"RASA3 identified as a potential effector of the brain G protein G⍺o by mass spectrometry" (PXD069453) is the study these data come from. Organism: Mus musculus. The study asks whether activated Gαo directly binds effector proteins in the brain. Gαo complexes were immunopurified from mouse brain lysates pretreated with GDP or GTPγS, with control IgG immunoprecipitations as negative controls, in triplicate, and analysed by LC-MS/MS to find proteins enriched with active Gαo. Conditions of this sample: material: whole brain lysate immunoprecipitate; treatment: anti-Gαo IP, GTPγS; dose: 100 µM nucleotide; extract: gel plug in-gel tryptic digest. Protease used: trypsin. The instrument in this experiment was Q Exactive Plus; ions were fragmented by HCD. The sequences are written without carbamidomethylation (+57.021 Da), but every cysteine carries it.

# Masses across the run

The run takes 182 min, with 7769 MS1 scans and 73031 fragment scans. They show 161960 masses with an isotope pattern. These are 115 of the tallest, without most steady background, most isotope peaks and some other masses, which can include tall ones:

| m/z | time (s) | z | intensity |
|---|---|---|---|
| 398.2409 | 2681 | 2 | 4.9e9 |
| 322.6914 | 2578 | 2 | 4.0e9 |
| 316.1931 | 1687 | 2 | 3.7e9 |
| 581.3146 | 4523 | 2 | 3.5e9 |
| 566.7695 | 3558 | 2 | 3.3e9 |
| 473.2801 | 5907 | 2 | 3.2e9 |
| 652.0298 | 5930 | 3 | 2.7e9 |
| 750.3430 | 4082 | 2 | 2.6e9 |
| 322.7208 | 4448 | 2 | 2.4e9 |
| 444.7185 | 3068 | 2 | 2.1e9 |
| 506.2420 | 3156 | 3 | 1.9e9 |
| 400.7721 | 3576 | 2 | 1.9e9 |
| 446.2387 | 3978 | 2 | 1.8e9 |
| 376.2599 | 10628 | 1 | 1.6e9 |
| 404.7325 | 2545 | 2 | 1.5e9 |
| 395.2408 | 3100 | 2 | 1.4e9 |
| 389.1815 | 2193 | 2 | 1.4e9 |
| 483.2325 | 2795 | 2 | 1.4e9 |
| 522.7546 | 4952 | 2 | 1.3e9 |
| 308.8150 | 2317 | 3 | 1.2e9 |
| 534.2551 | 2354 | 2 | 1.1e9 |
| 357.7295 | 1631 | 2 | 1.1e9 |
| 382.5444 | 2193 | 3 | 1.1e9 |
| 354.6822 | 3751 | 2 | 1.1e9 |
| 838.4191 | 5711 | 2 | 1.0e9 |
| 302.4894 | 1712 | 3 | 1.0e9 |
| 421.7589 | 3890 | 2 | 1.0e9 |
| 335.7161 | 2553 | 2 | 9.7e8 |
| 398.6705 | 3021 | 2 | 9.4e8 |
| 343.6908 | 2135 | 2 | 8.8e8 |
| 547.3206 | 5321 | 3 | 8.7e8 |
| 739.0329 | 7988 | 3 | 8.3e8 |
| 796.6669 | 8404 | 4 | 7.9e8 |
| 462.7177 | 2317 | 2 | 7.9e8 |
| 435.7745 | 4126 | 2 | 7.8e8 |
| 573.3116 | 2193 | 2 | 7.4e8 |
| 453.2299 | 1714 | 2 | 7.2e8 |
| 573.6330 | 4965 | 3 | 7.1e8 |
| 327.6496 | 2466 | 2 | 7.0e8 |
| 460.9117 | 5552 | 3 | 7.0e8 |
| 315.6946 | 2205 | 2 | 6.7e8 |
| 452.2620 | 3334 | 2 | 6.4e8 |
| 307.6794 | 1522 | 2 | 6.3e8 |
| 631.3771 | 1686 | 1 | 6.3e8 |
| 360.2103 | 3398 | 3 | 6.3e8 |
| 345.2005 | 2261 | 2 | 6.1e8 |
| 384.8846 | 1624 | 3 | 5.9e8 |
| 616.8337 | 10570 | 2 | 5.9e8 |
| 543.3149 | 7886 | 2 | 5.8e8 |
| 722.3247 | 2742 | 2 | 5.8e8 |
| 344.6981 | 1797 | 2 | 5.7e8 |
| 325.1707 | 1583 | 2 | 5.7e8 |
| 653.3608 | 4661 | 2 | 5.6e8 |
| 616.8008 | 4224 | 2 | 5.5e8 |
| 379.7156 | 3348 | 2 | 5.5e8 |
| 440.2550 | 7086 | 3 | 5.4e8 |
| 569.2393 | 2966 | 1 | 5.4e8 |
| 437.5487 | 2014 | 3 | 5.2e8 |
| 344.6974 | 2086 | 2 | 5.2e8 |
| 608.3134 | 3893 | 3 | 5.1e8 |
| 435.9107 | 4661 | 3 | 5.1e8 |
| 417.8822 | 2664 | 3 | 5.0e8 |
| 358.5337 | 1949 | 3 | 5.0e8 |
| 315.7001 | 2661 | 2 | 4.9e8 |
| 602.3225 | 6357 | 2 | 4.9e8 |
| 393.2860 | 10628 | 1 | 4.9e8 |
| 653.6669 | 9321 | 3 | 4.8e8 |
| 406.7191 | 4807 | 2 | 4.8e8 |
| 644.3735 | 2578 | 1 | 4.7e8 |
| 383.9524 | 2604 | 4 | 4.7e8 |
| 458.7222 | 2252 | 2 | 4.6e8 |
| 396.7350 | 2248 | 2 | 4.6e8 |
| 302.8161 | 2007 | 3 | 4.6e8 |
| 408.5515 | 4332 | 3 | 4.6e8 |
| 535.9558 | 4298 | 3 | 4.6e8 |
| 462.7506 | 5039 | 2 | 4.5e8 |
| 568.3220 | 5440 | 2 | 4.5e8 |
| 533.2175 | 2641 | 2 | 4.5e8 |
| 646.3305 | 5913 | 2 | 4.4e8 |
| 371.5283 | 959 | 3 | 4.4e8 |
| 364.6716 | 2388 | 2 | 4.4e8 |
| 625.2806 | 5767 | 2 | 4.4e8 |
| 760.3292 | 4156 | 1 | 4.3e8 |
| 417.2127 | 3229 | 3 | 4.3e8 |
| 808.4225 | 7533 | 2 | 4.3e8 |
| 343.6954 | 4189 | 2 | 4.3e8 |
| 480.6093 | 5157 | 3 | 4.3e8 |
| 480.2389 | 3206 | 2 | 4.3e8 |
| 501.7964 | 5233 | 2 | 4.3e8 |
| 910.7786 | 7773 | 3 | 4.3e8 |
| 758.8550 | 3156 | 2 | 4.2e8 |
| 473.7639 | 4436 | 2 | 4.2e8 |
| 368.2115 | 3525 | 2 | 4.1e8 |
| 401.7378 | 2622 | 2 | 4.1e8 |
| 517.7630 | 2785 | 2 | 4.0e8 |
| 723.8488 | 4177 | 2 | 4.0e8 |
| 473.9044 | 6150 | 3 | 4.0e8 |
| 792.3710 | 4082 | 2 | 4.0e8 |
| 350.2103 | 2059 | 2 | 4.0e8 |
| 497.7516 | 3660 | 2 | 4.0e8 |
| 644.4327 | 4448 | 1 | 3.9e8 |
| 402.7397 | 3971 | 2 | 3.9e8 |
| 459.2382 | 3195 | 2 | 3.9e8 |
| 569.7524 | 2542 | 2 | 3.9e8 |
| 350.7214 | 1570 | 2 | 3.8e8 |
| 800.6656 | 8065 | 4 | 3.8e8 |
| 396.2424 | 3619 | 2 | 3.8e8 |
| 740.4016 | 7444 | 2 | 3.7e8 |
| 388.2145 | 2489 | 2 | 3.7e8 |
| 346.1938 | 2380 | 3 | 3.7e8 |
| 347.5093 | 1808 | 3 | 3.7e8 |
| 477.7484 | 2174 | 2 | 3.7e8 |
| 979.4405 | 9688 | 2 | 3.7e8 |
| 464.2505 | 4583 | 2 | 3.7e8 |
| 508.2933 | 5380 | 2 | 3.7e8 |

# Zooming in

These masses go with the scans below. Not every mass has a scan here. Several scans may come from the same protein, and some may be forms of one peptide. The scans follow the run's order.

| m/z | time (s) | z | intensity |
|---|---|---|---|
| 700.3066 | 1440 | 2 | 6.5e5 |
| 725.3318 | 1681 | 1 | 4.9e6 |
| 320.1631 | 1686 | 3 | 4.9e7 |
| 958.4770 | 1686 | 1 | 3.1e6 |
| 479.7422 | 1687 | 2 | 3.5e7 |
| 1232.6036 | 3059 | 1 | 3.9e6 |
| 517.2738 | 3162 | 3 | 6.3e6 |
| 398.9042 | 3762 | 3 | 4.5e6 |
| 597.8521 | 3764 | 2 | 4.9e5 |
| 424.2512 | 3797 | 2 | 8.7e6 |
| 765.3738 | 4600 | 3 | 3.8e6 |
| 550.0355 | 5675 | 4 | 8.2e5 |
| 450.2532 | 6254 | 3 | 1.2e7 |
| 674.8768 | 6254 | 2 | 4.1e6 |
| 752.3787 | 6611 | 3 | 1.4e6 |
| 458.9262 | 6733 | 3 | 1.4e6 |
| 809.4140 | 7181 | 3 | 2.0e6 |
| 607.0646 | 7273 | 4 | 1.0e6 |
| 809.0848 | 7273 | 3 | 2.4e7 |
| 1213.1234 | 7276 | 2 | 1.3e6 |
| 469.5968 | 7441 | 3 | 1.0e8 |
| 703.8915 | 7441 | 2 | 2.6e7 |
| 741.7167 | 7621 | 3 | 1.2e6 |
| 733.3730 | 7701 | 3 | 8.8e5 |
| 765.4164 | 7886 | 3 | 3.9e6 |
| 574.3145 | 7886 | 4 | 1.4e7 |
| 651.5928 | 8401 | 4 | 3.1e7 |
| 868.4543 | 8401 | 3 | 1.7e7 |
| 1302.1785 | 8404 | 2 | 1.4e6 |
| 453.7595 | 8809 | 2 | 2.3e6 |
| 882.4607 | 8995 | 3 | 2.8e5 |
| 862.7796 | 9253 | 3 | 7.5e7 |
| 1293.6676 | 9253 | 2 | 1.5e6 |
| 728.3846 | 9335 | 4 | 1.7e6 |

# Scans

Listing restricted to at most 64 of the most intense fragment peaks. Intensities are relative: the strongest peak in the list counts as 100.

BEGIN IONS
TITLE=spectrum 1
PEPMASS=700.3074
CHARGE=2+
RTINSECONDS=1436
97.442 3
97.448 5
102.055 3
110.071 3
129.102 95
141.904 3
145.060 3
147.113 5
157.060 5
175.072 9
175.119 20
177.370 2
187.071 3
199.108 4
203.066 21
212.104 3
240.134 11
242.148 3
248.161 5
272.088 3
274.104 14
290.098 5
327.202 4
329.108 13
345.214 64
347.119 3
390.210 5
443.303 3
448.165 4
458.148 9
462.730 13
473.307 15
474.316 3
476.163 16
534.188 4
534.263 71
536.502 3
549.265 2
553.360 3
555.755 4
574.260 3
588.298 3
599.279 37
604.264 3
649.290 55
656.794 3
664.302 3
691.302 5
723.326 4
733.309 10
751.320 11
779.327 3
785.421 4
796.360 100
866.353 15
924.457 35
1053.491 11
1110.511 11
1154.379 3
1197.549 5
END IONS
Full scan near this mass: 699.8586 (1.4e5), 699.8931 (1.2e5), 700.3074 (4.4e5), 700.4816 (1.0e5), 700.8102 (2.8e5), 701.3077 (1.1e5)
Peak assignments: 175.119 is y1 +R, 390.210 is y3 +SQ, 534.263 is y5 +GS, 649.290 is y6 +N[Deamidated], 796.360 is y7 +F, 924.457 is y8 +K, 462.730 is y8^2, 1053.491 is y9 +E, 1110.511 is y10 +G, 1197.549 is y11 +S, 599.279 is y11^2, 656.794 is y12^2 +D, 203.066 is b2 +SD, 290.098 is b3 +S, 347.119 is b4 +G, 476.163 is b5 +E, 604.264 is b6 +K, 751.320 is b7 +F, 866.353 is b8 +N[Deamidated], 779.327 is y7-NH3, 272.088 is b3-H2O, 329.108 is b4-H2O, 458.148 is b5-H2O, 733.309 is b7-H2O, 175.072 is a2, 448.165 is a5, 723.326 is a7, 691.302 is p-H2O^2, 145.060 is SG internal, 187.071 is GE internal, 274.104 is SGE internal, 102.055 is imm. E
Peptide: SDSGEKFN[Deamidated]GSSQR (confidence 99%)
From: Ankyrin-2 (Ank2, Q8C8R3)

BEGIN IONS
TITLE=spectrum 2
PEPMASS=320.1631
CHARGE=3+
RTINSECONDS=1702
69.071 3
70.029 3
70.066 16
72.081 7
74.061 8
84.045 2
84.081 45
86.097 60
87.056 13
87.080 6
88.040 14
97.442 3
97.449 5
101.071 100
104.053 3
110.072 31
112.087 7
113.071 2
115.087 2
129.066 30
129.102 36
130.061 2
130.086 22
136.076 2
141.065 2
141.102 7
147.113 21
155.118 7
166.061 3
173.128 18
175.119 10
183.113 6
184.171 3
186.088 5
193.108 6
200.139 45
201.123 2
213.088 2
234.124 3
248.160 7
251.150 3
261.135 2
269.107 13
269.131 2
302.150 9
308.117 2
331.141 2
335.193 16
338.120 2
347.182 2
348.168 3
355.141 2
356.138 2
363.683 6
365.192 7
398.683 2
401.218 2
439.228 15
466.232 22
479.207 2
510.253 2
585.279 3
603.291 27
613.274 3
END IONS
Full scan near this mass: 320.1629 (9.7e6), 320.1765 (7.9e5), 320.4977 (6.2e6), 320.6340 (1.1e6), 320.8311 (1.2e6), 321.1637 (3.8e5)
Peak assignments: 147.113 is y1 +K, 74.061 is y1^2, 248.160 is y2 +T, 335.193 is y3 +S, 466.232 is y4 +M, 603.291 is y5 +H, 302.150 is y5^2, 129.066 is b2 +GA, 129.102 is y1-H2O, 130.086 is y1-NH3, 585.279 is y5-H2O, 101.071 is a2, 186.088 is AN internal, 251.150 is IH internal, 269.107 is HM internal, 356.138 is HMS internal, 365.192 is NIH internal, 84.081 is imm. K-NH3, 86.097 is imm. L/I, 87.056 is imm. N, 104.053 is imm. M, 110.072 is imm. H
Peptide: GANIHMSTK (confidence 99%)
From: Ankyrin-2 (Ank2, Q8C8R3)

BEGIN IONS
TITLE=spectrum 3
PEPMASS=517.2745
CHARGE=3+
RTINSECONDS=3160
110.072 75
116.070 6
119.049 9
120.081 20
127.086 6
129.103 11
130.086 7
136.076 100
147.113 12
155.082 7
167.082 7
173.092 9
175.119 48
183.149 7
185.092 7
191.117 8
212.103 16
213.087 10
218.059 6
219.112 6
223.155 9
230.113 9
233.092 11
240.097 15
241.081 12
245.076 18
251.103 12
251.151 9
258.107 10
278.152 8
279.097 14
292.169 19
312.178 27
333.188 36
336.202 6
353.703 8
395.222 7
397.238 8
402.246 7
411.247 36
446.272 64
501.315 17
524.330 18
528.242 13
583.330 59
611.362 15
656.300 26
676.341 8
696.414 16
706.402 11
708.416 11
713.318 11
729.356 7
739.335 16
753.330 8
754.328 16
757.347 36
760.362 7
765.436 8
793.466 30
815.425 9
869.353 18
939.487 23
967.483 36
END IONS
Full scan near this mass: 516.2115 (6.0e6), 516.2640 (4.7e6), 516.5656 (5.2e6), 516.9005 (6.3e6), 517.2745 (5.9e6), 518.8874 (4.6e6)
Peak assignments: 175.119 is y1 +R, 333.188 is y3 +AS, 446.272 is y4 +I, 583.330 is y5 +H, 292.169 is y5^2, 696.414 is y6 +L, 793.466 is y7 +P, 397.238 is y7^2, 528.242 is b4, 656.300 is b5 +Q, 757.347 is b6 +T, 967.483 is b8 +PL, 739.335 is b6-H2O, 729.356 is a6, 939.487 is a8, 212.103 is QT-H2O internal, 223.155 is LH-CO internal, 230.113 is QT internal, 240.097 is EQ-H2O internal, 251.151 is LH internal, 258.107 is EQ internal, 110.072 is imm. H
Peptide: [Acetyl]-AREEQTPLHIASR (confidence 50%)
From: Ankyrin-2 (Ank2, Q8C8R3), if the peptide is right

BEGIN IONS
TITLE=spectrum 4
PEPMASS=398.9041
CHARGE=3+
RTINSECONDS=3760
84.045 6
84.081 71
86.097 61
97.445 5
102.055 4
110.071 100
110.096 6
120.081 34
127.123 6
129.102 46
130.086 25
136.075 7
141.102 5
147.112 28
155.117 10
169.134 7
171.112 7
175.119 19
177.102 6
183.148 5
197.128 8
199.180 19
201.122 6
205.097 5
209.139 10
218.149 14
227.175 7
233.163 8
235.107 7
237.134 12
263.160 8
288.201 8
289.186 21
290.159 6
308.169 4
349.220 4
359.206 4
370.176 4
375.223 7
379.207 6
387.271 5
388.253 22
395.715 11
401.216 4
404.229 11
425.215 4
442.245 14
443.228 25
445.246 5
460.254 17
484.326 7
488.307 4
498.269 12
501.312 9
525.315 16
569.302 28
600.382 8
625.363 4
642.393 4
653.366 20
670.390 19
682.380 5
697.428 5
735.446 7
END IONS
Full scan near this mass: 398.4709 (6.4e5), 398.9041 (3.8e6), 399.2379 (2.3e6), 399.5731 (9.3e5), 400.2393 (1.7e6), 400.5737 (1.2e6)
Peak assignments: 147.112 is y1 +K, 218.149 is y2 +A, 289.186 is y3 +A, 388.253 is y4 +V, 525.315 is y5 +H, 263.160 is y5^2, 735.446 is y7 +PL, 155.117 is b1 +[Delta:H(2)C(2)]-K, 359.206 is b3 +GF, 460.254 is b4 +T, 670.390 is b6 +PL, 404.229 is b7^2 +H, 129.102 is y1-H2O, 130.086 is y1-NH3, 201.122 is y2-NH3, 442.245 is b4-H2O, 443.228 is b4-NH3, 653.366 is b6-NH3, 395.715 is b7-NH3^2, 445.246 is b8-NH3^2, 127.123 is a1, 642.393 is a6, 171.112 is VA internal, 177.102 is GF-CO internal, 205.097 is GF internal, 209.139 is HV-CO internal, 237.134 is HV internal, 308.169 is HVA internal, 379.207 is HVAA internal, 84.081 is imm. K-NH3, 86.097 is imm. L/I, 110.071 is imm. H, 120.081 is imm. F
Peptide: [Delta:H(2)C(2)]-KGFTPLHVAAK (confidence 85%)
From: Ankyrin-2 (Ank2, Q8C8R3) (or a close relative)

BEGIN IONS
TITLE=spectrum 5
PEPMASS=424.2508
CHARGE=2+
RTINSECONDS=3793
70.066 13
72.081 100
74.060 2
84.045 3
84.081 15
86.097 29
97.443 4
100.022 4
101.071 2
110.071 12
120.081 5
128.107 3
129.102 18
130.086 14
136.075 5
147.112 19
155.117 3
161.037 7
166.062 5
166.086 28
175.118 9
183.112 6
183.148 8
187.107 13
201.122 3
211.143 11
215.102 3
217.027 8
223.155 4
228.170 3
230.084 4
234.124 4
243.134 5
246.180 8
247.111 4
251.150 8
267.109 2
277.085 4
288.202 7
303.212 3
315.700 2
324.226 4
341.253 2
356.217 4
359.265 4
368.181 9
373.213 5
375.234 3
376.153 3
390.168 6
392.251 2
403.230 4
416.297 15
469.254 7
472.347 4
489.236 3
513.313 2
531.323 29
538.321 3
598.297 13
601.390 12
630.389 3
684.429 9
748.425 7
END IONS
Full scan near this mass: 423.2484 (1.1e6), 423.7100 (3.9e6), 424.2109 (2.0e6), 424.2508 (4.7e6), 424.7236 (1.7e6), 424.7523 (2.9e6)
Peak assignments: 147.112 is y1 +K, 246.180 is y2 +V, 359.265 is y3 +L, 472.347 is y4 +L, 601.390 is y5 +E, 748.425 is y6 +M[Oxidation], 247.111 is b2 +VM[Oxidation], 376.153 is b3 +E, 489.236 is b4 +L, 129.102 is y1-H2O, 130.086 is y1-NH3, 228.170 is y2-H2O, 341.253 is y3-H2O, 684.429 is y6-CH4SO, 183.112 is b2-CH4SO, 538.321 is b5-CH4SO, 392.251 is p-CH4SO^2, 356.217 is ELL internal, 390.168 is M[Oxidation]EL internal, 72.081 is imm. V, 84.045 is imm. E-H2O, 84.081 is imm. K-NH3, 86.097 is imm. L/I
Peptide: VM[Oxidation]ELLVK (confidence 99%)
From: Ankyrin-2 (Ank2, Q8C8R3)

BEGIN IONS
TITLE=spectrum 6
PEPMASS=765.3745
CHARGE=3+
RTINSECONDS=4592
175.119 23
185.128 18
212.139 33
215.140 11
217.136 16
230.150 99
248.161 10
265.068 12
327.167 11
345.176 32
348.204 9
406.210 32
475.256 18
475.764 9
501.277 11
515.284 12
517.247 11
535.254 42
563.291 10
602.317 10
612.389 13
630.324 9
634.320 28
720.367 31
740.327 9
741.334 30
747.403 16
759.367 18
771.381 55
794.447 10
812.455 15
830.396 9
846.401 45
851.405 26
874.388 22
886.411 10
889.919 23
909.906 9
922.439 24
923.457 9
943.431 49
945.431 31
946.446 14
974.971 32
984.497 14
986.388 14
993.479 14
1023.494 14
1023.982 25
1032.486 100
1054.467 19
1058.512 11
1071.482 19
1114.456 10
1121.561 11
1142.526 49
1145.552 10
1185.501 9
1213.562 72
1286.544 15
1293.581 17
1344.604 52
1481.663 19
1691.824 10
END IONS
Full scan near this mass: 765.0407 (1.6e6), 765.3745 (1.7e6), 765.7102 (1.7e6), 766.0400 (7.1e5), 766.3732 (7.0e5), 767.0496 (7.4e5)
Peak assignments: 406.210 is y3 +CVK, 535.254 is y4 +E, 634.320 is y5 +V, 771.381 is y6 +H, 886.411 is y7 +D, 943.431 is y8 +G, 1071.482 is y9 +Q, 1142.526 is y10 +A, 1213.562 is y11 +A, 1344.604 is y12 +M, 1481.663 is y13 +H, 741.334 is y13^2, 846.401 is y15^2 +PL, 889.919 is y16^2 +S, 974.971 is y18^2 +GL, 1032.486 is y19^2 +N[Deamidated], 230.150 is b2 +TK, 345.176 is b3 +N[Deamidated], 515.284 is b5 +GL, 602.317 is b6 +S, 812.455 is b8 +PL, 475.256 is b9^2 +H, 830.396 is b16^2, 517.247 is y4-H2O, 1054.467 is y9-NH3, 212.139 is b2-H2O, 327.167 is b3-H2O, 794.447 is b8-H2O, 759.367 is p-NH3^3, 348.204 is PLH internal
Peptide: TKN[Deamidated]GLSPLHMAAQGDHVECVK via the M+1 peak (confidence 90%)
From: Ankyrin-2 (Ank2, Q8C8R3)

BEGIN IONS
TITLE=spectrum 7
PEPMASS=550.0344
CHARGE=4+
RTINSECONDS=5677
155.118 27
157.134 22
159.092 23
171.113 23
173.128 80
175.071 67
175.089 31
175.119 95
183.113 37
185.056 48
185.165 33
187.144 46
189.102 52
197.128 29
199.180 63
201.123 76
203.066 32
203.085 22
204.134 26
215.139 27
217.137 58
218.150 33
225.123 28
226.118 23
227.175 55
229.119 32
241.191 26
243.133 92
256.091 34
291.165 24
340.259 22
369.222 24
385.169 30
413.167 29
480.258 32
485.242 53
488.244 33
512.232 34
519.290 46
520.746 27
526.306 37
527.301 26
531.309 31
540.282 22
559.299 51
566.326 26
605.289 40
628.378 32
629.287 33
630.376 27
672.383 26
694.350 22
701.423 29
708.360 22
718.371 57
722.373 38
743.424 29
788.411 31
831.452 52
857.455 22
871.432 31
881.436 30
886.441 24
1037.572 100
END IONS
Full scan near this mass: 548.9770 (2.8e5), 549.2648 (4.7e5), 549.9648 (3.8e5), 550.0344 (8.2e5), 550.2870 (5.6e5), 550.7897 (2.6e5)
Peak assignments: 218.150 is y2 +AK, 1037.572 is y10, 519.290 is y10^2, 203.066 is b2 +DS, 201.123 is y2-NH3, 831.452 is y16-H2O^2, 185.056 is b2-H2O, 256.091 is b3-H2O, 175.071 is a2
Peptide: DSAMIDDTVVIPSHQVSALAK (confidence 60%)
From: Ankyrin-2 (Ank2, Q8C8R3), if the peptide is right

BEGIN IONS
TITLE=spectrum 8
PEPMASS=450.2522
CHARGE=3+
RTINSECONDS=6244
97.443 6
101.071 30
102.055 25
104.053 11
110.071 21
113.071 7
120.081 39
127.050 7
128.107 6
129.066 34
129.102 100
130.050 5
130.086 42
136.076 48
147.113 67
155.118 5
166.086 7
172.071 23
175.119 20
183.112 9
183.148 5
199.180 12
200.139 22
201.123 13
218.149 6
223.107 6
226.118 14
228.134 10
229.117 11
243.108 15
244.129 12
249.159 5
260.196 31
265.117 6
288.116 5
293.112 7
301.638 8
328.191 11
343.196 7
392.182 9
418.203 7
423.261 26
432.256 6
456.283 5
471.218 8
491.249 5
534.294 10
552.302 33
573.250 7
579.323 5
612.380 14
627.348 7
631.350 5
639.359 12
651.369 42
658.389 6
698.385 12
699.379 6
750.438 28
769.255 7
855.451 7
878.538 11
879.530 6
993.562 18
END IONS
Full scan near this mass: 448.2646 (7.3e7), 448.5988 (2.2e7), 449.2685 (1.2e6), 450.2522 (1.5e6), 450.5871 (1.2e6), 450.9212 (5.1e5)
Peak assignments: 147.113 is y1 +K, 260.196 is y2 +L, 423.261 is y3 +Y, 552.302 is y4 +E, 651.369 is y5 +V, 750.438 is y6 +V, 878.538 is y7 +K, 993.562 is y8 +D, 639.359 is y11^2 +GNL, 129.066 is b2 +AG, 243.108 is b3 +N, 471.218 is b5 +LD, 698.385 is b7 +KV, 129.102 is y1-H2O, 130.086 is y1-NH3, 534.294 is y4-H2O, 101.071 is a2, 172.071 is GN internal, 200.139 is NL-CO internal, 201.123 is LD-CO internal, 228.134 is NL internal, 229.117 is LD internal, 244.129 is DK internal, 265.117 is EY-CO internal, 293.112 is EY internal, 343.196 is DKV internal, 392.182 is VEY internal, 456.283 is LDKV internal, 491.249 is VVEY internal, 102.055 is imm. E, 136.076 is imm. Y
Peptide: AGNLDKVVEYLK (confidence 99%)
From: Ankyrin-2 (Ank2, Q8C8R3)

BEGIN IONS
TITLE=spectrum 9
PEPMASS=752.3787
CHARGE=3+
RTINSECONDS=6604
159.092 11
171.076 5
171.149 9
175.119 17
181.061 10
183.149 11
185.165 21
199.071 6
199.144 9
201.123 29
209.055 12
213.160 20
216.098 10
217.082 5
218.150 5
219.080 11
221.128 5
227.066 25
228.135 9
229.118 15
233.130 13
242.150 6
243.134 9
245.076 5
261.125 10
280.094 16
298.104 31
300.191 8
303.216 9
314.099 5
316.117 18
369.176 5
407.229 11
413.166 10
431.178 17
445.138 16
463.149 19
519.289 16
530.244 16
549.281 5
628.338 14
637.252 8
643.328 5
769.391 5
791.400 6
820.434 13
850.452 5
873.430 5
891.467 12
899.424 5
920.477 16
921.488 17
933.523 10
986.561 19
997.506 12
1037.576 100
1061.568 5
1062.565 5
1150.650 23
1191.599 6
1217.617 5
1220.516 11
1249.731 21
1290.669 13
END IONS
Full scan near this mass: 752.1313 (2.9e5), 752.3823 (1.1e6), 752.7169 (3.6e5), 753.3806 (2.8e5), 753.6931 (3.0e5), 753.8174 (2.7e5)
Peak assignments: 218.150 is y2 +AK, 1037.576 is y10, 519.289 is y10^2, 1150.650 is y11 +I, 1249.731 is y12 +V, 245.076 is b2 +[Acetyl]-DS, 316.117 is b3 +A, 463.149 is b4 +M[Oxidation], 201.123 is y2-NH3, 997.506 is y19-NH3^2, 227.066 is b2-H2O, 298.104 is b3-H2O, 445.138 is b4-H2O, 217.082 is a2, 300.191 is TVV internal, 431.178 is DDTV internal, 549.281 is PSHQV internal
Peptide: [Acetyl]-DSAM[Oxidation]IDDTVVIPSHQVSALAK (confidence 40%)
From: Ankyrin-2 (Ank2, Q8C8R3), if the peptide is right

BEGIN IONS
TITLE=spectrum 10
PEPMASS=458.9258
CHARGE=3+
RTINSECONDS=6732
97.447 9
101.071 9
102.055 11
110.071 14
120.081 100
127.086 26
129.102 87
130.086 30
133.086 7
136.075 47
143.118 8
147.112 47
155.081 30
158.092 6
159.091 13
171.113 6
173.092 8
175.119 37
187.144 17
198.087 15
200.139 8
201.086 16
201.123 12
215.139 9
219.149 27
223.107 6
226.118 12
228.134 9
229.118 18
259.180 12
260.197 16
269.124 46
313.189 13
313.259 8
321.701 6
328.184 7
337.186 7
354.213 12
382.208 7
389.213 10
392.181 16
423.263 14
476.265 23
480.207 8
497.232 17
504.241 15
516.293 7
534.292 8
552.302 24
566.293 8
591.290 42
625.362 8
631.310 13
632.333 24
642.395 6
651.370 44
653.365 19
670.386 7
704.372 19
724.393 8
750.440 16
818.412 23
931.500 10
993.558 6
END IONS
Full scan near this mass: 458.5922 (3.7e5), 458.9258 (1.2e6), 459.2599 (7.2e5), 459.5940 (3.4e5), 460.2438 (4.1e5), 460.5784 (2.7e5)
Relative to scan 8, the neutral mass is about 26.02 Da heavier. Recurring here: scan 8's y1, y2, y3, y4, y5, y6 and y8. Shifted by that mass: that scan's b2 to 155.081, b3 to 269.124, b5 to 497.232, b7 to 724.393.
Peak assignments: 147.112 is y1 +K, 260.197 is y2 +L, 423.263 is y3 +Y, 552.302 is y4 +E, 651.370 is y5 +V, 750.440 is y6 +V, 993.558 is y8 +DK, 155.081 is b2 +[Delta:H(2)C(2)]-AG, 269.124 is b3 +N, 382.208 is b4 +L, 497.232 is b5 +D, 724.393 is b7 +KV, 129.102 is y1-H2O, 130.086 is y1-NH3, 534.292 is y4-H2O, 480.207 is b5-NH3, 127.086 is a2, 354.213 is a4, 328.184 is VVE internal, 392.181 is VEY internal, 102.055 is imm. E, 136.075 is imm. Y
Peptide: [Delta:H(2)C(2)]-AGNLDKVVEYLK (confidence 90%)
From: Ankyrin-2 (Ank2, Q8C8R3)

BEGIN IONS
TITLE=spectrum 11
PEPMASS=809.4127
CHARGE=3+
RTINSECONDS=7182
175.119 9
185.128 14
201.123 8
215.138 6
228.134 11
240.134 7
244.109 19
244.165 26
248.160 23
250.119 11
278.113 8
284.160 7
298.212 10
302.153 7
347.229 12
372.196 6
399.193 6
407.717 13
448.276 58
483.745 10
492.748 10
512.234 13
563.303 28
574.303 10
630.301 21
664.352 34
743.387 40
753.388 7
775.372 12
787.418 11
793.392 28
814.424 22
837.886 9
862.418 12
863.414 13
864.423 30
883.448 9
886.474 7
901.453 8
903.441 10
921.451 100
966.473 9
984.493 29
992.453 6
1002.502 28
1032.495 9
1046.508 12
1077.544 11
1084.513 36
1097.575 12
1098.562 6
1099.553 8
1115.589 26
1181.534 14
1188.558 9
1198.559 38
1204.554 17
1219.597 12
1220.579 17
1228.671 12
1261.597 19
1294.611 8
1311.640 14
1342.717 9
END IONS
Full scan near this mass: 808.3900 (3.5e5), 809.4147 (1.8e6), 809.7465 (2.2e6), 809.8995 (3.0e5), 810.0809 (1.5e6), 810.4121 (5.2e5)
Peak assignments: 248.160 is y2 +TK, 347.229 is y3 +V, 448.276 is y4 +T, 563.303 is y5 +N[Deamidated], 664.352 is y6 +T, 793.392 is y7 +E, 864.423 is y8 +A, 921.451 is y9 +G, 1084.513 is y10 +Y, 1198.559 is y11 +N, 1311.640 is y12 +L, 630.301 is b5, 743.387 is b6 +I, 372.196 is b6^2, 814.424 is b7 +A, 407.717 is b7^2, 901.453 is b8 +S, 1002.502 is b9 +T, 1115.589 is b10 +L, 1228.671 is b11 +L, 1342.717 is b12 +N, 753.388 is b13^2 +Y, 903.441 is y9-H2O, 1181.534 is y11-NH3, 1294.611 is y12-NH3, 883.448 is b8-H2O, 984.493 is b9-H2O, 492.748 is b9-H2O^2, 1097.575 is b10-H2O, 1098.562 is b10-NH3, 185.128 is IA internal, 201.123 is TV internal, 215.138 is TL internal, 228.134 is LN internal, 250.119 is NY-CO internal, 278.113 is NY internal
Peptide: KNQMQIASTLLNYGAETN[Deamidated]TVTK (confidence 99%)
From: Ankyrin-2 (Ank2, Q8C8R3)

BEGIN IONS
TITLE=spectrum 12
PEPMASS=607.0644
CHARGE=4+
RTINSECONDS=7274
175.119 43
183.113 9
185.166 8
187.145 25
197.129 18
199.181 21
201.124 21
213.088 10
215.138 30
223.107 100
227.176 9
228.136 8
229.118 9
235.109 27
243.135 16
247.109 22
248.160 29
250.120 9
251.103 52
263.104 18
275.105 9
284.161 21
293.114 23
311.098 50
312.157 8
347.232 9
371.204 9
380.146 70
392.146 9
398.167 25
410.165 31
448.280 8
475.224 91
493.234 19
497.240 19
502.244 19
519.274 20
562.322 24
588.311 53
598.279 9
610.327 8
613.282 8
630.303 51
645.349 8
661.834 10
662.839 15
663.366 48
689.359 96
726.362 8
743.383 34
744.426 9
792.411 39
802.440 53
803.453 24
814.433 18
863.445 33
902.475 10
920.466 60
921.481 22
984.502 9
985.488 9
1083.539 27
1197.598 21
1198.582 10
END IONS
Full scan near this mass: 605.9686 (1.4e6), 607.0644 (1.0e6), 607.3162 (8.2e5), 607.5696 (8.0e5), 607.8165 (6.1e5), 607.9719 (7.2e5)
Against scan 11, the neutral mass is about 0.99 Da lighter. Shared peaks include that scan's b5, b6, b7, y2, y3 and y4. Shifted by that mass: scan 11's y5 to 562.322, y6 to 663.366, y7 to 792.411, y8 to 863.445, y9 to 920.466.
Peak assignments: 248.160 is y2 +TK, 347.232 is y3 +V, 448.280 is y4 +T, 562.322 is y5 +N, 663.366 is y6 +T, 792.411 is y7 +E, 863.445 is y8 +A, 920.466 is y9 +G, 1083.539 is y10 +Y, 1197.598 is y11 +N, 371.204 is b3 +KNQ, 502.244 is b4 +M, 630.303 is b5 +Q, 743.383 is b6 +I, 814.433 is b7 +A, 645.349 is y6-H2O, 902.475 is y9-H2O, 613.282 is b5-NH3, 726.362 is b6-NH3, 984.502 is b9-H2O, 985.488 is b9-NH3, 493.234 is b9-NH3^2
Peptide: KNQMQIASTLLNYGAETNTVTK (confidence 99%)
From: Ankyrin-2 (Ank2, Q8C8R3)

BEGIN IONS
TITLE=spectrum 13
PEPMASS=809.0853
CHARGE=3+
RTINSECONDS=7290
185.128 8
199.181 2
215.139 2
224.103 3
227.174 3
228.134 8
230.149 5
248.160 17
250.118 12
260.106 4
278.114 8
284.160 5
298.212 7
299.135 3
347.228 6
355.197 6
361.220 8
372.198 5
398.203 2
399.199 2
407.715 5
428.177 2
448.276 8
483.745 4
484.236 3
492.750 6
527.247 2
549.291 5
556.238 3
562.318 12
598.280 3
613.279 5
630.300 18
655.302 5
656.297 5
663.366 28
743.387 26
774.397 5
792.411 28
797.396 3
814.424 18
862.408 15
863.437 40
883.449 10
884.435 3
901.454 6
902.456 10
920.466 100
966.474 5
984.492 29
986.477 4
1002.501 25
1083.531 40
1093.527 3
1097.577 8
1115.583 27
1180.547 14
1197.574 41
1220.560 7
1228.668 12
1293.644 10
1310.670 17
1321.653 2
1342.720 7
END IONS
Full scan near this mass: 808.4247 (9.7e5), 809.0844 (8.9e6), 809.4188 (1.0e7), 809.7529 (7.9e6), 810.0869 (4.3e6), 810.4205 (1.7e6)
Same neutral mass as scan 12, at another charge and at about the same time. Recurring here: scan 12's y4, y5, y6, y7, y8, y9, y10 and y11.
Peak assignments: 248.160 is y2 +TK, 347.228 is y3 +V, 448.276 is y4 +T, 562.318 is y5 +N, 663.366 is y6 +T, 792.411 is y7 +E, 863.437 is y8 +A, 920.466 is y9 +G, 1083.531 is y10 +Y, 1197.574 is y11 +N, 1310.670 is y12 +L, 630.300 is b5, 743.387 is b6 +I, 372.198 is b6^2, 814.424 is b7 +A, 407.715 is b7^2, 901.454 is b8 +S, 1002.501 is b9 +T, 1115.583 is b10 +L, 1228.668 is b11 +L, 1342.720 is b12 +N, 230.149 is y2-H2O, 774.397 is y7-H2O, 902.456 is y9-H2O, 1180.547 is y11-NH3, 484.236 is b4-H2O, 613.279 is b5-NH3, 797.396 is b7-NH3, 399.199 is b7-NH3^2, 883.449 is b8-H2O, 884.435 is b8-NH3, 984.492 is b9-H2O, 492.750 is b9-H2O^2, 1097.577 is b10-H2O, 549.291 is b10-H2O^2, 185.128 is IA internal, 199.181 is LL-CO internal, 215.139 is TL internal, 227.174 is LL internal, 228.134 is LN internal, 250.118 is NY-CO internal, 260.106 is QM internal, 278.114 is NY internal
Peptide: KNQMQIASTLLNYGAETNTVTK (confidence 99%)
From: Ankyrin-2 (Ank2, Q8C8R3)

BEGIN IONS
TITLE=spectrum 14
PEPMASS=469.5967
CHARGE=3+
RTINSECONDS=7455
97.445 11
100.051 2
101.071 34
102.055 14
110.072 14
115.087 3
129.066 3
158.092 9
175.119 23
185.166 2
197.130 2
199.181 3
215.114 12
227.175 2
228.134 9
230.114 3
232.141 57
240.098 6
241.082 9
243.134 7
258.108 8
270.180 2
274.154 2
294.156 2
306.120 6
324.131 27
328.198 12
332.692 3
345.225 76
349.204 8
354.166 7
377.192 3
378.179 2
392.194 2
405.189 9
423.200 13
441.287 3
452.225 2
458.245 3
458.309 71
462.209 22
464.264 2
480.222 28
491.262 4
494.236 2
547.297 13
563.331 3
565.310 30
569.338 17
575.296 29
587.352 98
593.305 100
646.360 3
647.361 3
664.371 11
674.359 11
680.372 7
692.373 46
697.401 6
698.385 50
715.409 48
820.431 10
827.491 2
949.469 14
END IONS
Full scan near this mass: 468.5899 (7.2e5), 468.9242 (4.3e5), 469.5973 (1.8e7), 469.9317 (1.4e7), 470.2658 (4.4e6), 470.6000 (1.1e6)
Peak assignments: 175.119 is y1 +R, 232.141 is y2 +G, 345.225 is y3 +L, 458.309 is y4 +L, 587.352 is y5 +E, 715.409 is y6 +Q, 324.131 is b3 +EGH, 423.200 is b4 +V, 480.222 is b5 +G, 593.305 is b6 +L, 692.373 is b7 +V, 820.431 is b8 +Q, 949.469 is b9 +E, 158.092 is y1-NH3, 215.114 is y2-NH3, 328.198 is y3-NH3, 441.287 is y4-NH3, 569.338 is y5-H2O, 697.401 is y6-H2O, 698.385 is y6-NH3, 349.204 is y6-H2O^2, 306.120 is b3-H2O, 405.189 is b4-H2O, 462.209 is b5-H2O, 575.296 is b6-H2O, 674.359 is b7-H2O, 102.055 is a1, 452.225 is a5, 565.310 is a6, 199.181 is LL-CO internal, 227.175 is LL internal, 228.134 is VQ internal, 230.114 is QE-CO internal, 240.098 is QE-H2O internal, 243.134 is EL internal, 258.108 is QE internal, 270.180 is VGL internal, 294.156 is GHV internal, 101.071 is imm. Q, 110.072 is imm. H
Peptide: EGHVGLVQELLGR (confidence 99%)
From: Ankyrin-2 (Ank2, Q8C8R3)

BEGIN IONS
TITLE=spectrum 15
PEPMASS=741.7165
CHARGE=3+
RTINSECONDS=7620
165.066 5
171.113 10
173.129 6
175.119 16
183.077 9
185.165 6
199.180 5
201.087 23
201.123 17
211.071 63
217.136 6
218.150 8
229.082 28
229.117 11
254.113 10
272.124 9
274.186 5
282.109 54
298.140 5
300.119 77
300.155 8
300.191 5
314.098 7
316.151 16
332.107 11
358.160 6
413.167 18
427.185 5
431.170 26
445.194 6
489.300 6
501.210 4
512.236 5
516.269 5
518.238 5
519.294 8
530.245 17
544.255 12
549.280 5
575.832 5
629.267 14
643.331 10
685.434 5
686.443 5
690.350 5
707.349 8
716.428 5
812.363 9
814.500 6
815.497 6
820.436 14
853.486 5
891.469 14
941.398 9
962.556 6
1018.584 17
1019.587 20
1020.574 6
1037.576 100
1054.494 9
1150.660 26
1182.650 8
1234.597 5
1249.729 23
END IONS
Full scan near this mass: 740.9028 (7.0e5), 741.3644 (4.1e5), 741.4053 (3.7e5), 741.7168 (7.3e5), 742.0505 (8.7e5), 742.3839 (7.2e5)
Peak assignments: 218.150 is y2 +AK, 489.300 is y5 +SAL, 716.428 is y7 +QV, 853.486 is y8 +H, 1037.576 is y10 +PS, 519.294 is y10^2, 1150.660 is y11 +I, 575.832 is y11^2, 1249.729 is y12 +V, 229.082 is b2 +[Delta:H(2)C(2)]-DS, 300.119 is b3 +A, 201.123 is y2-NH3, 211.071 is b2-H2O, 282.109 is b3-H2O, 201.087 is a2, 272.124 is a3, 229.117 is ID internal, 298.140 is DTV-H2O internal, 300.191 is TVV internal, 314.098 is DDT-H2O internal, 316.151 is DTV internal, 332.107 is DDT internal, 445.194 is IDDT internal, 549.280 is PSHQV internal
Peptide: [Delta:H(2)C(2)]-DSAMIDDTVVIPSHQVSALAK (confidence 40%)
From: Ankyrin-2 (Ank2, Q8C8R3), if the peptide is right

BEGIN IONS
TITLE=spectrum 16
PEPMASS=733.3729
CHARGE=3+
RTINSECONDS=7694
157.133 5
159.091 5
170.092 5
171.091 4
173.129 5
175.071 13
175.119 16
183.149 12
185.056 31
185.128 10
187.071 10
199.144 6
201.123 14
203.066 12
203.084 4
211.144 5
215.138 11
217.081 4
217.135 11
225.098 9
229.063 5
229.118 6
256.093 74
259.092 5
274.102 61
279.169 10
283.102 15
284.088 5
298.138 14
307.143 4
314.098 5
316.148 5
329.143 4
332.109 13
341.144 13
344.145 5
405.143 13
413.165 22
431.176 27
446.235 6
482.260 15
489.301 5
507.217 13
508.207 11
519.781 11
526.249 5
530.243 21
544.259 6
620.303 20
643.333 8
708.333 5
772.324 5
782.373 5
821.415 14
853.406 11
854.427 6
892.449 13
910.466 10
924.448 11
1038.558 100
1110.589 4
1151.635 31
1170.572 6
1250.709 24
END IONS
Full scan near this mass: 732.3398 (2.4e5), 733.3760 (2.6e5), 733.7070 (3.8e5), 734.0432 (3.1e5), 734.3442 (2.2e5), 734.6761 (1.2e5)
Peak assignments: 489.301 is y5, 1038.558 is y10, 519.781 is y10^2, 1151.635 is y11 +I, 1250.709 is y12 +V, 203.066 is b2 +DS, 274.102 is b3 +A, 405.143 is b4 +M, 201.123 is y2-NH3, 185.056 is b2-H2O, 256.093 is b3-H2O, 175.071 is a2, 157.133 is AL-CO internal, 183.149 is IP-CO internal, 185.128 is AL internal, 199.144 is VV internal, 203.084 is AM internal, 211.144 is IP internal, 217.081 is DT internal, 225.098 is SH internal, 229.118 is ID internal, 298.138 is DTV-H2O internal, 314.098 is DDT-H2O internal, 316.148 is DTV internal, 332.109 is DDT internal, 344.145 is IDD internal, 431.176 is DDTV internal
Peptide: DSAMIDDTVVIPSHQ[Deamidated]VSALAK (confidence 85%)
From: Ankyrin-2 (Ank2, Q8C8R3)

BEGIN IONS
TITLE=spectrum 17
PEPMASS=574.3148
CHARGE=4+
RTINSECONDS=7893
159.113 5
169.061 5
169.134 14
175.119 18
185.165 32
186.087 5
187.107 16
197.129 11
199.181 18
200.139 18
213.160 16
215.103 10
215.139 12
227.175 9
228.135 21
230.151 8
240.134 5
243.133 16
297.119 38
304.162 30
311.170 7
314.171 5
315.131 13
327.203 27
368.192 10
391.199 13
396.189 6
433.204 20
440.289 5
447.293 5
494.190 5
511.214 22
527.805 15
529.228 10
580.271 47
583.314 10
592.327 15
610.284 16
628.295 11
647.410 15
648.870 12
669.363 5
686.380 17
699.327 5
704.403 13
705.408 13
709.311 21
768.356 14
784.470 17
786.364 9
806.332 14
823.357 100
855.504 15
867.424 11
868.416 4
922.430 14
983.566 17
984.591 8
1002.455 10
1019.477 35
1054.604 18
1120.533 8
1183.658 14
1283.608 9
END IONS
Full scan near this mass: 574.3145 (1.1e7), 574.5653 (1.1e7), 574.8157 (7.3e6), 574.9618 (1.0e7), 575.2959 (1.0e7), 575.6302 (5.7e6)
Peak assignments: 447.293 is y4, 647.410 is y6 +SL, 784.470 is y7 +H, 855.504 is y8 +A, 983.566 is y10 +GA, 1054.604 is y11 +A, 527.805 is y11^2, 592.327 is y12^2 +E, 648.870 is y13^2 +L, 705.408 is y14^2 +L, 315.131 is b3 +EGQ, 529.228 is b5 +VD, 628.295 is b6 +V, 699.327 is b7 +A, 786.364 is b8 +S, 169.061 is b2-H2O, 297.119 is b3-H2O, 396.189 is b4-H2O, 511.214 is b5-H2O, 610.284 is b6-H2O, 768.356 is b8-H2O, 867.424 is b9-H2O, 314.171 is VDV internal
Peptide: EGQVDVASVLLEAGAAHSLATKK (confidence 99%)
From: Ankyrin-2 (Ank2, Q8C8R3)
Looks chimeric with: VLNLYTPVNEFEER, 3+, precursor 574.96. Ions: 175.119 is y1, 213.160 is b2, 304.162 is y2, 327.203 is b3, 433.204 is y3, 440.289 is b4, 580.271 is y4, 704.403 is b6, 823.357 is y6, 922.430 is y7, 1019.477 is y8, 1120.533 is y9

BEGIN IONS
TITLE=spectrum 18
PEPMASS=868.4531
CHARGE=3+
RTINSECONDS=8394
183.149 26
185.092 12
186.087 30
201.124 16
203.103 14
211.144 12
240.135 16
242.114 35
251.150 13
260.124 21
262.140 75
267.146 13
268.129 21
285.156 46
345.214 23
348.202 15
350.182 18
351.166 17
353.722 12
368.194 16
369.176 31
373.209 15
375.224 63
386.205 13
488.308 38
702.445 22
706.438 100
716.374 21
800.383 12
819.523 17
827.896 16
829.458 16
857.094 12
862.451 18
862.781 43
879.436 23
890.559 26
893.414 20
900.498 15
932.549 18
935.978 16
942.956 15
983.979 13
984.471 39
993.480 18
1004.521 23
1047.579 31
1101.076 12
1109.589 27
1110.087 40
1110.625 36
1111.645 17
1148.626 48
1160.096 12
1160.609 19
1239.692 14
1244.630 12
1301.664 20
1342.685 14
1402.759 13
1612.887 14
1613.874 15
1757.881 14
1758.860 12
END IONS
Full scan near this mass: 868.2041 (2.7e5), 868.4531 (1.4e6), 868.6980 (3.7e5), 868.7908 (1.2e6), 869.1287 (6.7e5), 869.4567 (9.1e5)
Peak assignments: 262.140 is y2 +DK, 375.224 is y3 +L, 488.308 is y4 +L, 702.445 is y6 +TL, 932.549 is y8 +MV, 1047.579 is y9 +D, 1148.626 is y10 +T, 1342.685 is y12 +GH, 1757.881 is y16, 879.436 is y16^2, 935.978 is y17^2 +L, 1004.521 is y18^2 +H, 1109.589 is y20^2 +PL, 1160.096 is y21^2 +T, 186.087 is b2 +QG, 285.156 is b3 +V, 386.205 is b4 +T, 1101.076 is y20-NH3^2, 267.146 is b3-H2O, 268.129 is b3-NH3, 368.194 is b4-H2O, 369.176 is b4-NH3, 716.374 is b7-NH3, 829.458 is b8-NH3, 900.498 is b9-NH3, 1244.630 is b12-NH3, 1301.664 is b13-NH3, 827.896 is b16-NH3^2, 893.414 is b17-NH3^2, 942.956 is b18-NH3^2, 993.480 is b19-NH3^2, 862.451 is p-H2O^3, 862.781 is p-NH3^3, 183.149 is PL-CO internal, 201.124 is VT internal, 211.144 is PL internal, 251.150 is LH internal, 348.202 is PLH internal, 1110.087 is y20^2 M+1
Peptide: QGVTPLHLASQEGHTDMVTLLLDK (confidence 99%)
From: Ankyrin-2 (Ank2, Q8C8R3)

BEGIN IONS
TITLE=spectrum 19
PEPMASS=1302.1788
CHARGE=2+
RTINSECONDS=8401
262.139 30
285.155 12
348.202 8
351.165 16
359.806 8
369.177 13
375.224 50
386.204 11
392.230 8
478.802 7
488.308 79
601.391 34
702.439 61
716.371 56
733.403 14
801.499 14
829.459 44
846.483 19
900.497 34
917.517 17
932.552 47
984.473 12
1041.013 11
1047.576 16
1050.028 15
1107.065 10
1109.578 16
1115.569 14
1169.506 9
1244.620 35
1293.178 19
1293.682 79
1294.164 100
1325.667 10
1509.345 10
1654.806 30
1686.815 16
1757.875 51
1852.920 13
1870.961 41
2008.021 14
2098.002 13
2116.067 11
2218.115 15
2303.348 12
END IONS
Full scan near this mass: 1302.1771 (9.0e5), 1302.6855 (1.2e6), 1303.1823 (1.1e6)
Same neutral mass as scan 18, at another charge and at about the same time. Recurring here: that scan's y2, y3, y4, y6, y8, y9, y16 and y20^2.
Peak assignments: 262.139 is y2 +DK, 375.224 is y3 +L, 488.308 is y4 +L, 601.391 is y5 +L, 702.439 is y6 +T, 801.499 is y7 +V, 932.552 is y8 +M, 1047.576 is y9 +D, 1686.815 is y15, 1757.875 is y16 +A, 1870.961 is y17 +L, 2008.021 is y18 +H, 1109.578 is y20^2 +PL, 285.155 is b3 +QGV, 386.204 is b4 +T, 733.403 is b7 +PLH, 846.483 is b8 +L, 917.517 is b9 +A, 2116.067 is b20, 1325.667 is y12-NH3, 1852.920 is y17-H2O, 369.177 is b4-NH3, 716.371 is b7-NH3, 829.459 is b8-NH3, 900.497 is b9-NH3, 1115.569 is b11-NH3, 1244.620 is b12-NH3, 1654.806 is b16-NH3, 1050.028 is b20-NH3^2, 1293.178 is p-H2O^2, 1293.682 is p-NH3^2, 348.202 is PLH internal
Peptide: QGVTPLHLASQEGHTDMVTLLLDK (confidence 99%)
From: Ankyrin-2 (Ank2, Q8C8R3)

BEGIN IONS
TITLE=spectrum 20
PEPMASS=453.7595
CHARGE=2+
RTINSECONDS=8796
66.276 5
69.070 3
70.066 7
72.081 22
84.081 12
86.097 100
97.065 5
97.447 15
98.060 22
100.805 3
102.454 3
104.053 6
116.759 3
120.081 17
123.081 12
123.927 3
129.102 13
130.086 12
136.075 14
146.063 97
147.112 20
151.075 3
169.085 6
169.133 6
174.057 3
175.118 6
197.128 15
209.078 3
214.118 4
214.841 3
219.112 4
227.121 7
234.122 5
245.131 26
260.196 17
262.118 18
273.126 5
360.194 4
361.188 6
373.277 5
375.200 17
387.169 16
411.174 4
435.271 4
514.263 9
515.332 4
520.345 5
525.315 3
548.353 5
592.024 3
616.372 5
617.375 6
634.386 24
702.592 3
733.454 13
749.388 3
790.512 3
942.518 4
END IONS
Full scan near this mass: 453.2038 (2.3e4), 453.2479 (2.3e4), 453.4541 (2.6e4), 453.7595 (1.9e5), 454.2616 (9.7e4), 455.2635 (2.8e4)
Peak assignments: 147.112 is y1 +K, 260.196 is y2 +L, 373.277 is y3 +L, 520.345 is y4 +F, 634.386 is y5 +N, 733.454 is y6 +V, 174.057 is b1 +[Delta:H(2)C(2)]-M[Oxidation], 273.126 is b2 +V, 387.169 is b3 +N, 129.102 is y1-H2O, 130.086 is y1-NH3, 617.375 is y5-NH3, 146.063 is a1, 245.131 is a2, 214.118 is VN internal, 234.122 is NF-CO internal, 262.118 is NF internal, 361.188 is VNF internal, 375.200 is NFL internal, 72.081 is imm. V, 84.081 is imm. K-NH3, 86.097 is imm. L/I, 104.053 is imm. M, 120.081 is imm. F
Peptide: [Delta:H(2)C(2)]-M[Oxidation]VNFLLK (confidence 90%)
From: Ankyrin-2 (Ank2, Q8C8R3)

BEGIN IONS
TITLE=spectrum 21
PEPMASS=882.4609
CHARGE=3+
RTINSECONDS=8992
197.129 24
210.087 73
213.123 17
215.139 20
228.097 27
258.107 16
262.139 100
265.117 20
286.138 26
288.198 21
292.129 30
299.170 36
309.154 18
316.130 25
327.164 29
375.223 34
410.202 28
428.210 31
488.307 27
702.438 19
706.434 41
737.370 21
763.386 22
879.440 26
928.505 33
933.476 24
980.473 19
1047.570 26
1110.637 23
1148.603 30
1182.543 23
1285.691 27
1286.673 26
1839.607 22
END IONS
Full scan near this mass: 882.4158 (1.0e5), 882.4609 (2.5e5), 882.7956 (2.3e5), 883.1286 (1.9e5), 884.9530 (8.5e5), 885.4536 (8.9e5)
Peak assignments: 262.139 is y2 +DK, 375.223 is y3 +L, 488.307 is y4 +L, 702.438 is y6 +TL, 1047.570 is y9 +DMV, 1148.603 is y10 +T, 1285.691 is y11 +H, 879.440 is y16^2, 228.097 is b2 +[Acetyl]-QG, 327.164 is b3 +V, 428.210 is b4 +T, 210.087 is b2-H2O, 309.154 is b3-H2O, 410.202 is b4-H2O, 299.170 is a3, 197.129 is TL-H2O internal, 215.139 is TL internal, 258.107 is QE internal
Peptide: [Acetyl]-QGVTPLHLASQEGHTDMVTLLLDK (confidence 40%)
From: Ankyrin-2 (Ank2, Q8C8R3), if the peptide is right

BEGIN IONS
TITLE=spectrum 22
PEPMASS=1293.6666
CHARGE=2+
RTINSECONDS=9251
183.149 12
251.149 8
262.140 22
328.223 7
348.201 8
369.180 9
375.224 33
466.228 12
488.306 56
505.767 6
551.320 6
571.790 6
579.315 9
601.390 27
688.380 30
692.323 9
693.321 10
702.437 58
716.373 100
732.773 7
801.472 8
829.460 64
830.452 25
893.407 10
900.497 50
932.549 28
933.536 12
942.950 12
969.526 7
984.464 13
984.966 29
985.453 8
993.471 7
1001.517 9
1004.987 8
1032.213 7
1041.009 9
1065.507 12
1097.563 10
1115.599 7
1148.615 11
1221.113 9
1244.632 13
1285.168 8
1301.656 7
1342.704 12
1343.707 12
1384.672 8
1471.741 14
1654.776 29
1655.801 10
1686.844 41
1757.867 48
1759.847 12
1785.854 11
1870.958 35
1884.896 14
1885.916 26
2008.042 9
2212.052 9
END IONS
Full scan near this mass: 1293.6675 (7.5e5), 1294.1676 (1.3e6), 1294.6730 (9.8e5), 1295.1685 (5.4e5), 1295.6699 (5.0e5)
Against scan 18, the neutral mass is about 17.02 Da lighter. The peaks in common include scan 18's y2, y3, y4, y6, y8, y10, y12 and y16. Moved by the same mass: scan 18's b4 to 369.180.
Peak assignments: 262.140 is y2 +DK, 375.224 is y3 +L, 488.306 is y4 +L, 601.390 is y5 +L, 702.437 is y6 +T, 932.549 is y8 +MV, 1148.615 is y10 +TD, 1342.704 is y12 +GH, 1471.741 is y13 +E, 1686.844 is y15 +SQ, 1757.867 is y16 +A, 1870.958 is y17 +L, 2008.042 is y18 +H, 369.180 is b4, 466.228 is b5 +P, 579.315 is b6 +L, 716.373 is b7 +H, 829.460 is b8 +L, 900.497 is b9 +A, 1115.599 is b11 +SQ, 1244.632 is b12 +E, 1301.656 is b13 +G, 1654.776 is b16 +HTD, 1785.854 is b17 +M, 893.407 is b17^2, 1884.896 is b18 +V, 942.950 is b18^2, 993.471 is b19^2 +T, 969.526 is b10-H2O, 1097.563 is b11-H2O, 984.464 is b19-H2O^2, 984.966 is b19-NH3^2, 1041.009 is b20-H2O^2, 551.320 is a6, 688.380 is a7, 1285.168 is p-NH3^2, 251.149 is LH internal, 328.223 is TLL internal, 348.201 is PLH internal, 1343.707 is y12 M+1, 1885.916 is b18 M+1
Peptide: [Gln->pyro-Glu]-QGVTPLHLASQEGHTDMVTLLLDK (confidence 99%)
From: Ankyrin-2 (Ank2, Q8C8R3)

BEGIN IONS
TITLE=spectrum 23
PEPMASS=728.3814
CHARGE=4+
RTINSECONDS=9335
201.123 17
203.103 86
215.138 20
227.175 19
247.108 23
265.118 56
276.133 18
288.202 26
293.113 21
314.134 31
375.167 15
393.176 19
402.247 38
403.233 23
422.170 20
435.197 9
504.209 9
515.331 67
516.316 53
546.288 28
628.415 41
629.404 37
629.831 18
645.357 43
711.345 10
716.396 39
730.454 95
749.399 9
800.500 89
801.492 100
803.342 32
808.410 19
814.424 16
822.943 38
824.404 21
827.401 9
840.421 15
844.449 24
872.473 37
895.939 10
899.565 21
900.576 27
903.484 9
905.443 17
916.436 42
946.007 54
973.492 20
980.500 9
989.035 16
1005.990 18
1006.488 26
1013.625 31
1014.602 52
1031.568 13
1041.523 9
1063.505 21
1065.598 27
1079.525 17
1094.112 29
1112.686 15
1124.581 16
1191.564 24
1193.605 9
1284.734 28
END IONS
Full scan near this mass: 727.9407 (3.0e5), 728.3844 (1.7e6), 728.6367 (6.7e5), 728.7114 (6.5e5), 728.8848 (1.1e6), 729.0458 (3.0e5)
Peak assignments: 402.247 is y3 +LNR, 515.331 is y4 +L, 628.415 is y5 +L, 800.500 is y7 +AT, 899.565 is y8 +V, 1014.602 is y9 +N[Deamidated], 1284.734 is y12 +GNV, 989.035 is y18^2, 1094.112 is y20^2 +PL, 903.484 is y25^3, 203.103 is b2 +TT, 1006.488 is b19^2, 314.134 is b3-H2O, 803.342 is b8-H2O, 916.436 is b9-H2O, 393.176 is SGFT internal
Peptide: TTESGFTPLHIAAHYGNVN[Deamidated]VATLLLNR (confidence 45%) / TTESGFTPLHIAAHYGN[Deamidated]VNVATLLLNR (confidence 25%) / TTESGFTPLHIAAHYGNVNVATLLLN[Deamidated]R (confidence 10%)
From: Ankyrin-2 (Ank2, Q8C8R3)

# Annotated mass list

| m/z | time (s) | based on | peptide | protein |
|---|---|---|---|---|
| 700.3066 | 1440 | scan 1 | SDSGEKFN[Deamidated]GSSQR | Ank2 |
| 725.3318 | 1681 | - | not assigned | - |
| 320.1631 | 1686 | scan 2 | GANIHMSTK | Ank2 |
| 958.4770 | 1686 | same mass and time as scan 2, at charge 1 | GANIHMSTK | Ank2 |
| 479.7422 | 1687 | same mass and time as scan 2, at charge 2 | GANIHMSTK | Ank2 |
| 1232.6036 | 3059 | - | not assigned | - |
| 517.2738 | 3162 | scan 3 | [Acetyl]-AREEQTPLHIASR (only a guess) | Ank2, if the peptide is right |
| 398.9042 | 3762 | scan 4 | [Delta:H(2)C(2)]-KGFTPLHVAAK | Ank2 (or a close relative) |
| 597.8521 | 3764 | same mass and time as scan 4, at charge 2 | [Delta:H(2)C(2)]-KGFTPLHVAAK | Ank2 (or a close relative) |
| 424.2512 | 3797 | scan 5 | VM[Oxidation]ELLVK | Ank2 |
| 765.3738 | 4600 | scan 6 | TKN[Deamidated]GLSPLHMAAQGDHVECVK via the M+1 peak | Ank2 |
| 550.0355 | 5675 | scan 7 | DSAMIDDTVVIPSHQVSALAK (uncertain) | Ank2, if the peptide is right |
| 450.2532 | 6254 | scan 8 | AGNLDKVVEYLK | Ank2 |
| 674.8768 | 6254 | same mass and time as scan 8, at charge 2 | AGNLDKVVEYLK | Ank2 |
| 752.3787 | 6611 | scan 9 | [Acetyl]-DSAM[Oxidation]IDDTVVIPSHQVSALAK (only a guess) | Ank2, if the peptide is right |
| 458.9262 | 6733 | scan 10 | [Delta:H(2)C(2)]-AGNLDKVVEYLK | Ank2 |
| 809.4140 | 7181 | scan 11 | KNQMQIASTLLNYGAETN[Deamidated]TVTK | Ank2 |
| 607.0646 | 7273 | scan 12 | KNQMQIASTLLNYGAETNTVTK | Ank2 |
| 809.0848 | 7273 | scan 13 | KNQMQIASTLLNYGAETNTVTK | Ank2 |
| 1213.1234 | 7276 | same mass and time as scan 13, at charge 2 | KNQMQIASTLLNYGAETNTVTK | Ank2 |
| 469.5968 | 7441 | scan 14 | EGHVGLVQELLGR | Ank2 |
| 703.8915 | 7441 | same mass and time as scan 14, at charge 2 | EGHVGLVQELLGR | Ank2 |
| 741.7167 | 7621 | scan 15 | [Delta:H(2)C(2)]-DSAMIDDTVVIPSHQVSALAK (only a guess) | Ank2, if the peptide is right |
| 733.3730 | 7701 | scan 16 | DSAMIDDTVVIPSHQ[Deamidated]VSALAK | Ank2 |
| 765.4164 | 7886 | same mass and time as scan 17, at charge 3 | EGQVDVASVLLEAGAAHSLATKK | Ank2 |
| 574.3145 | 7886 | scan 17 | EGQVDVASVLLEAGAAHSLATKK | Ank2 |
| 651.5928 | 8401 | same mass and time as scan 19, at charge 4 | QGVTPLHLASQEGHTDMVTLLLDK | Ank2 |
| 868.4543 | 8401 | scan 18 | QGVTPLHLASQEGHTDMVTLLLDK | Ank2 |
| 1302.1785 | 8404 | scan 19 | QGVTPLHLASQEGHTDMVTLLLDK | Ank2 |
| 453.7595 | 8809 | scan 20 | [Delta:H(2)C(2)]-M[Oxidation]VNFLLK | Ank2 |
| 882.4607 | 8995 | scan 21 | [Acetyl]-QGVTPLHLASQEGHTDMVTLLLDK (only a guess) | Ank2, if the peptide is right |
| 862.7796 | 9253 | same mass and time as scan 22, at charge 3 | [Gln->pyro-Glu]-QGVTPLHLASQEGHTDMVTLLLDK | Ank2 |
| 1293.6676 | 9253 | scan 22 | [Gln->pyro-Glu]-QGVTPLHLASQEGHTDMVTLLLDK | Ank2 |
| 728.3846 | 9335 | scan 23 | TTESGFTPLHIAAHYGNVN[Deamidated]VATLLLNR (site uncertain) | Ank2 |

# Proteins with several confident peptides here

- Scans 1, 2, 4, 5, 6, 8, 10, 11, 12, 13, 14, 16, 17, 18, 19, 20, 22 and 23: 13 peptides of Ankyrin-2 (Ank2, Q8C8R3). These scans cover residues 10-22, 41-52, 74-86, 229-255, 329-349, 413-419, 540-572, 639-693, 743-749 and 918-938 of its 3898 residues. 1 of the peptides could also come from a close relative. Scans 3, 7, 9, 15 and 21 may belong here too.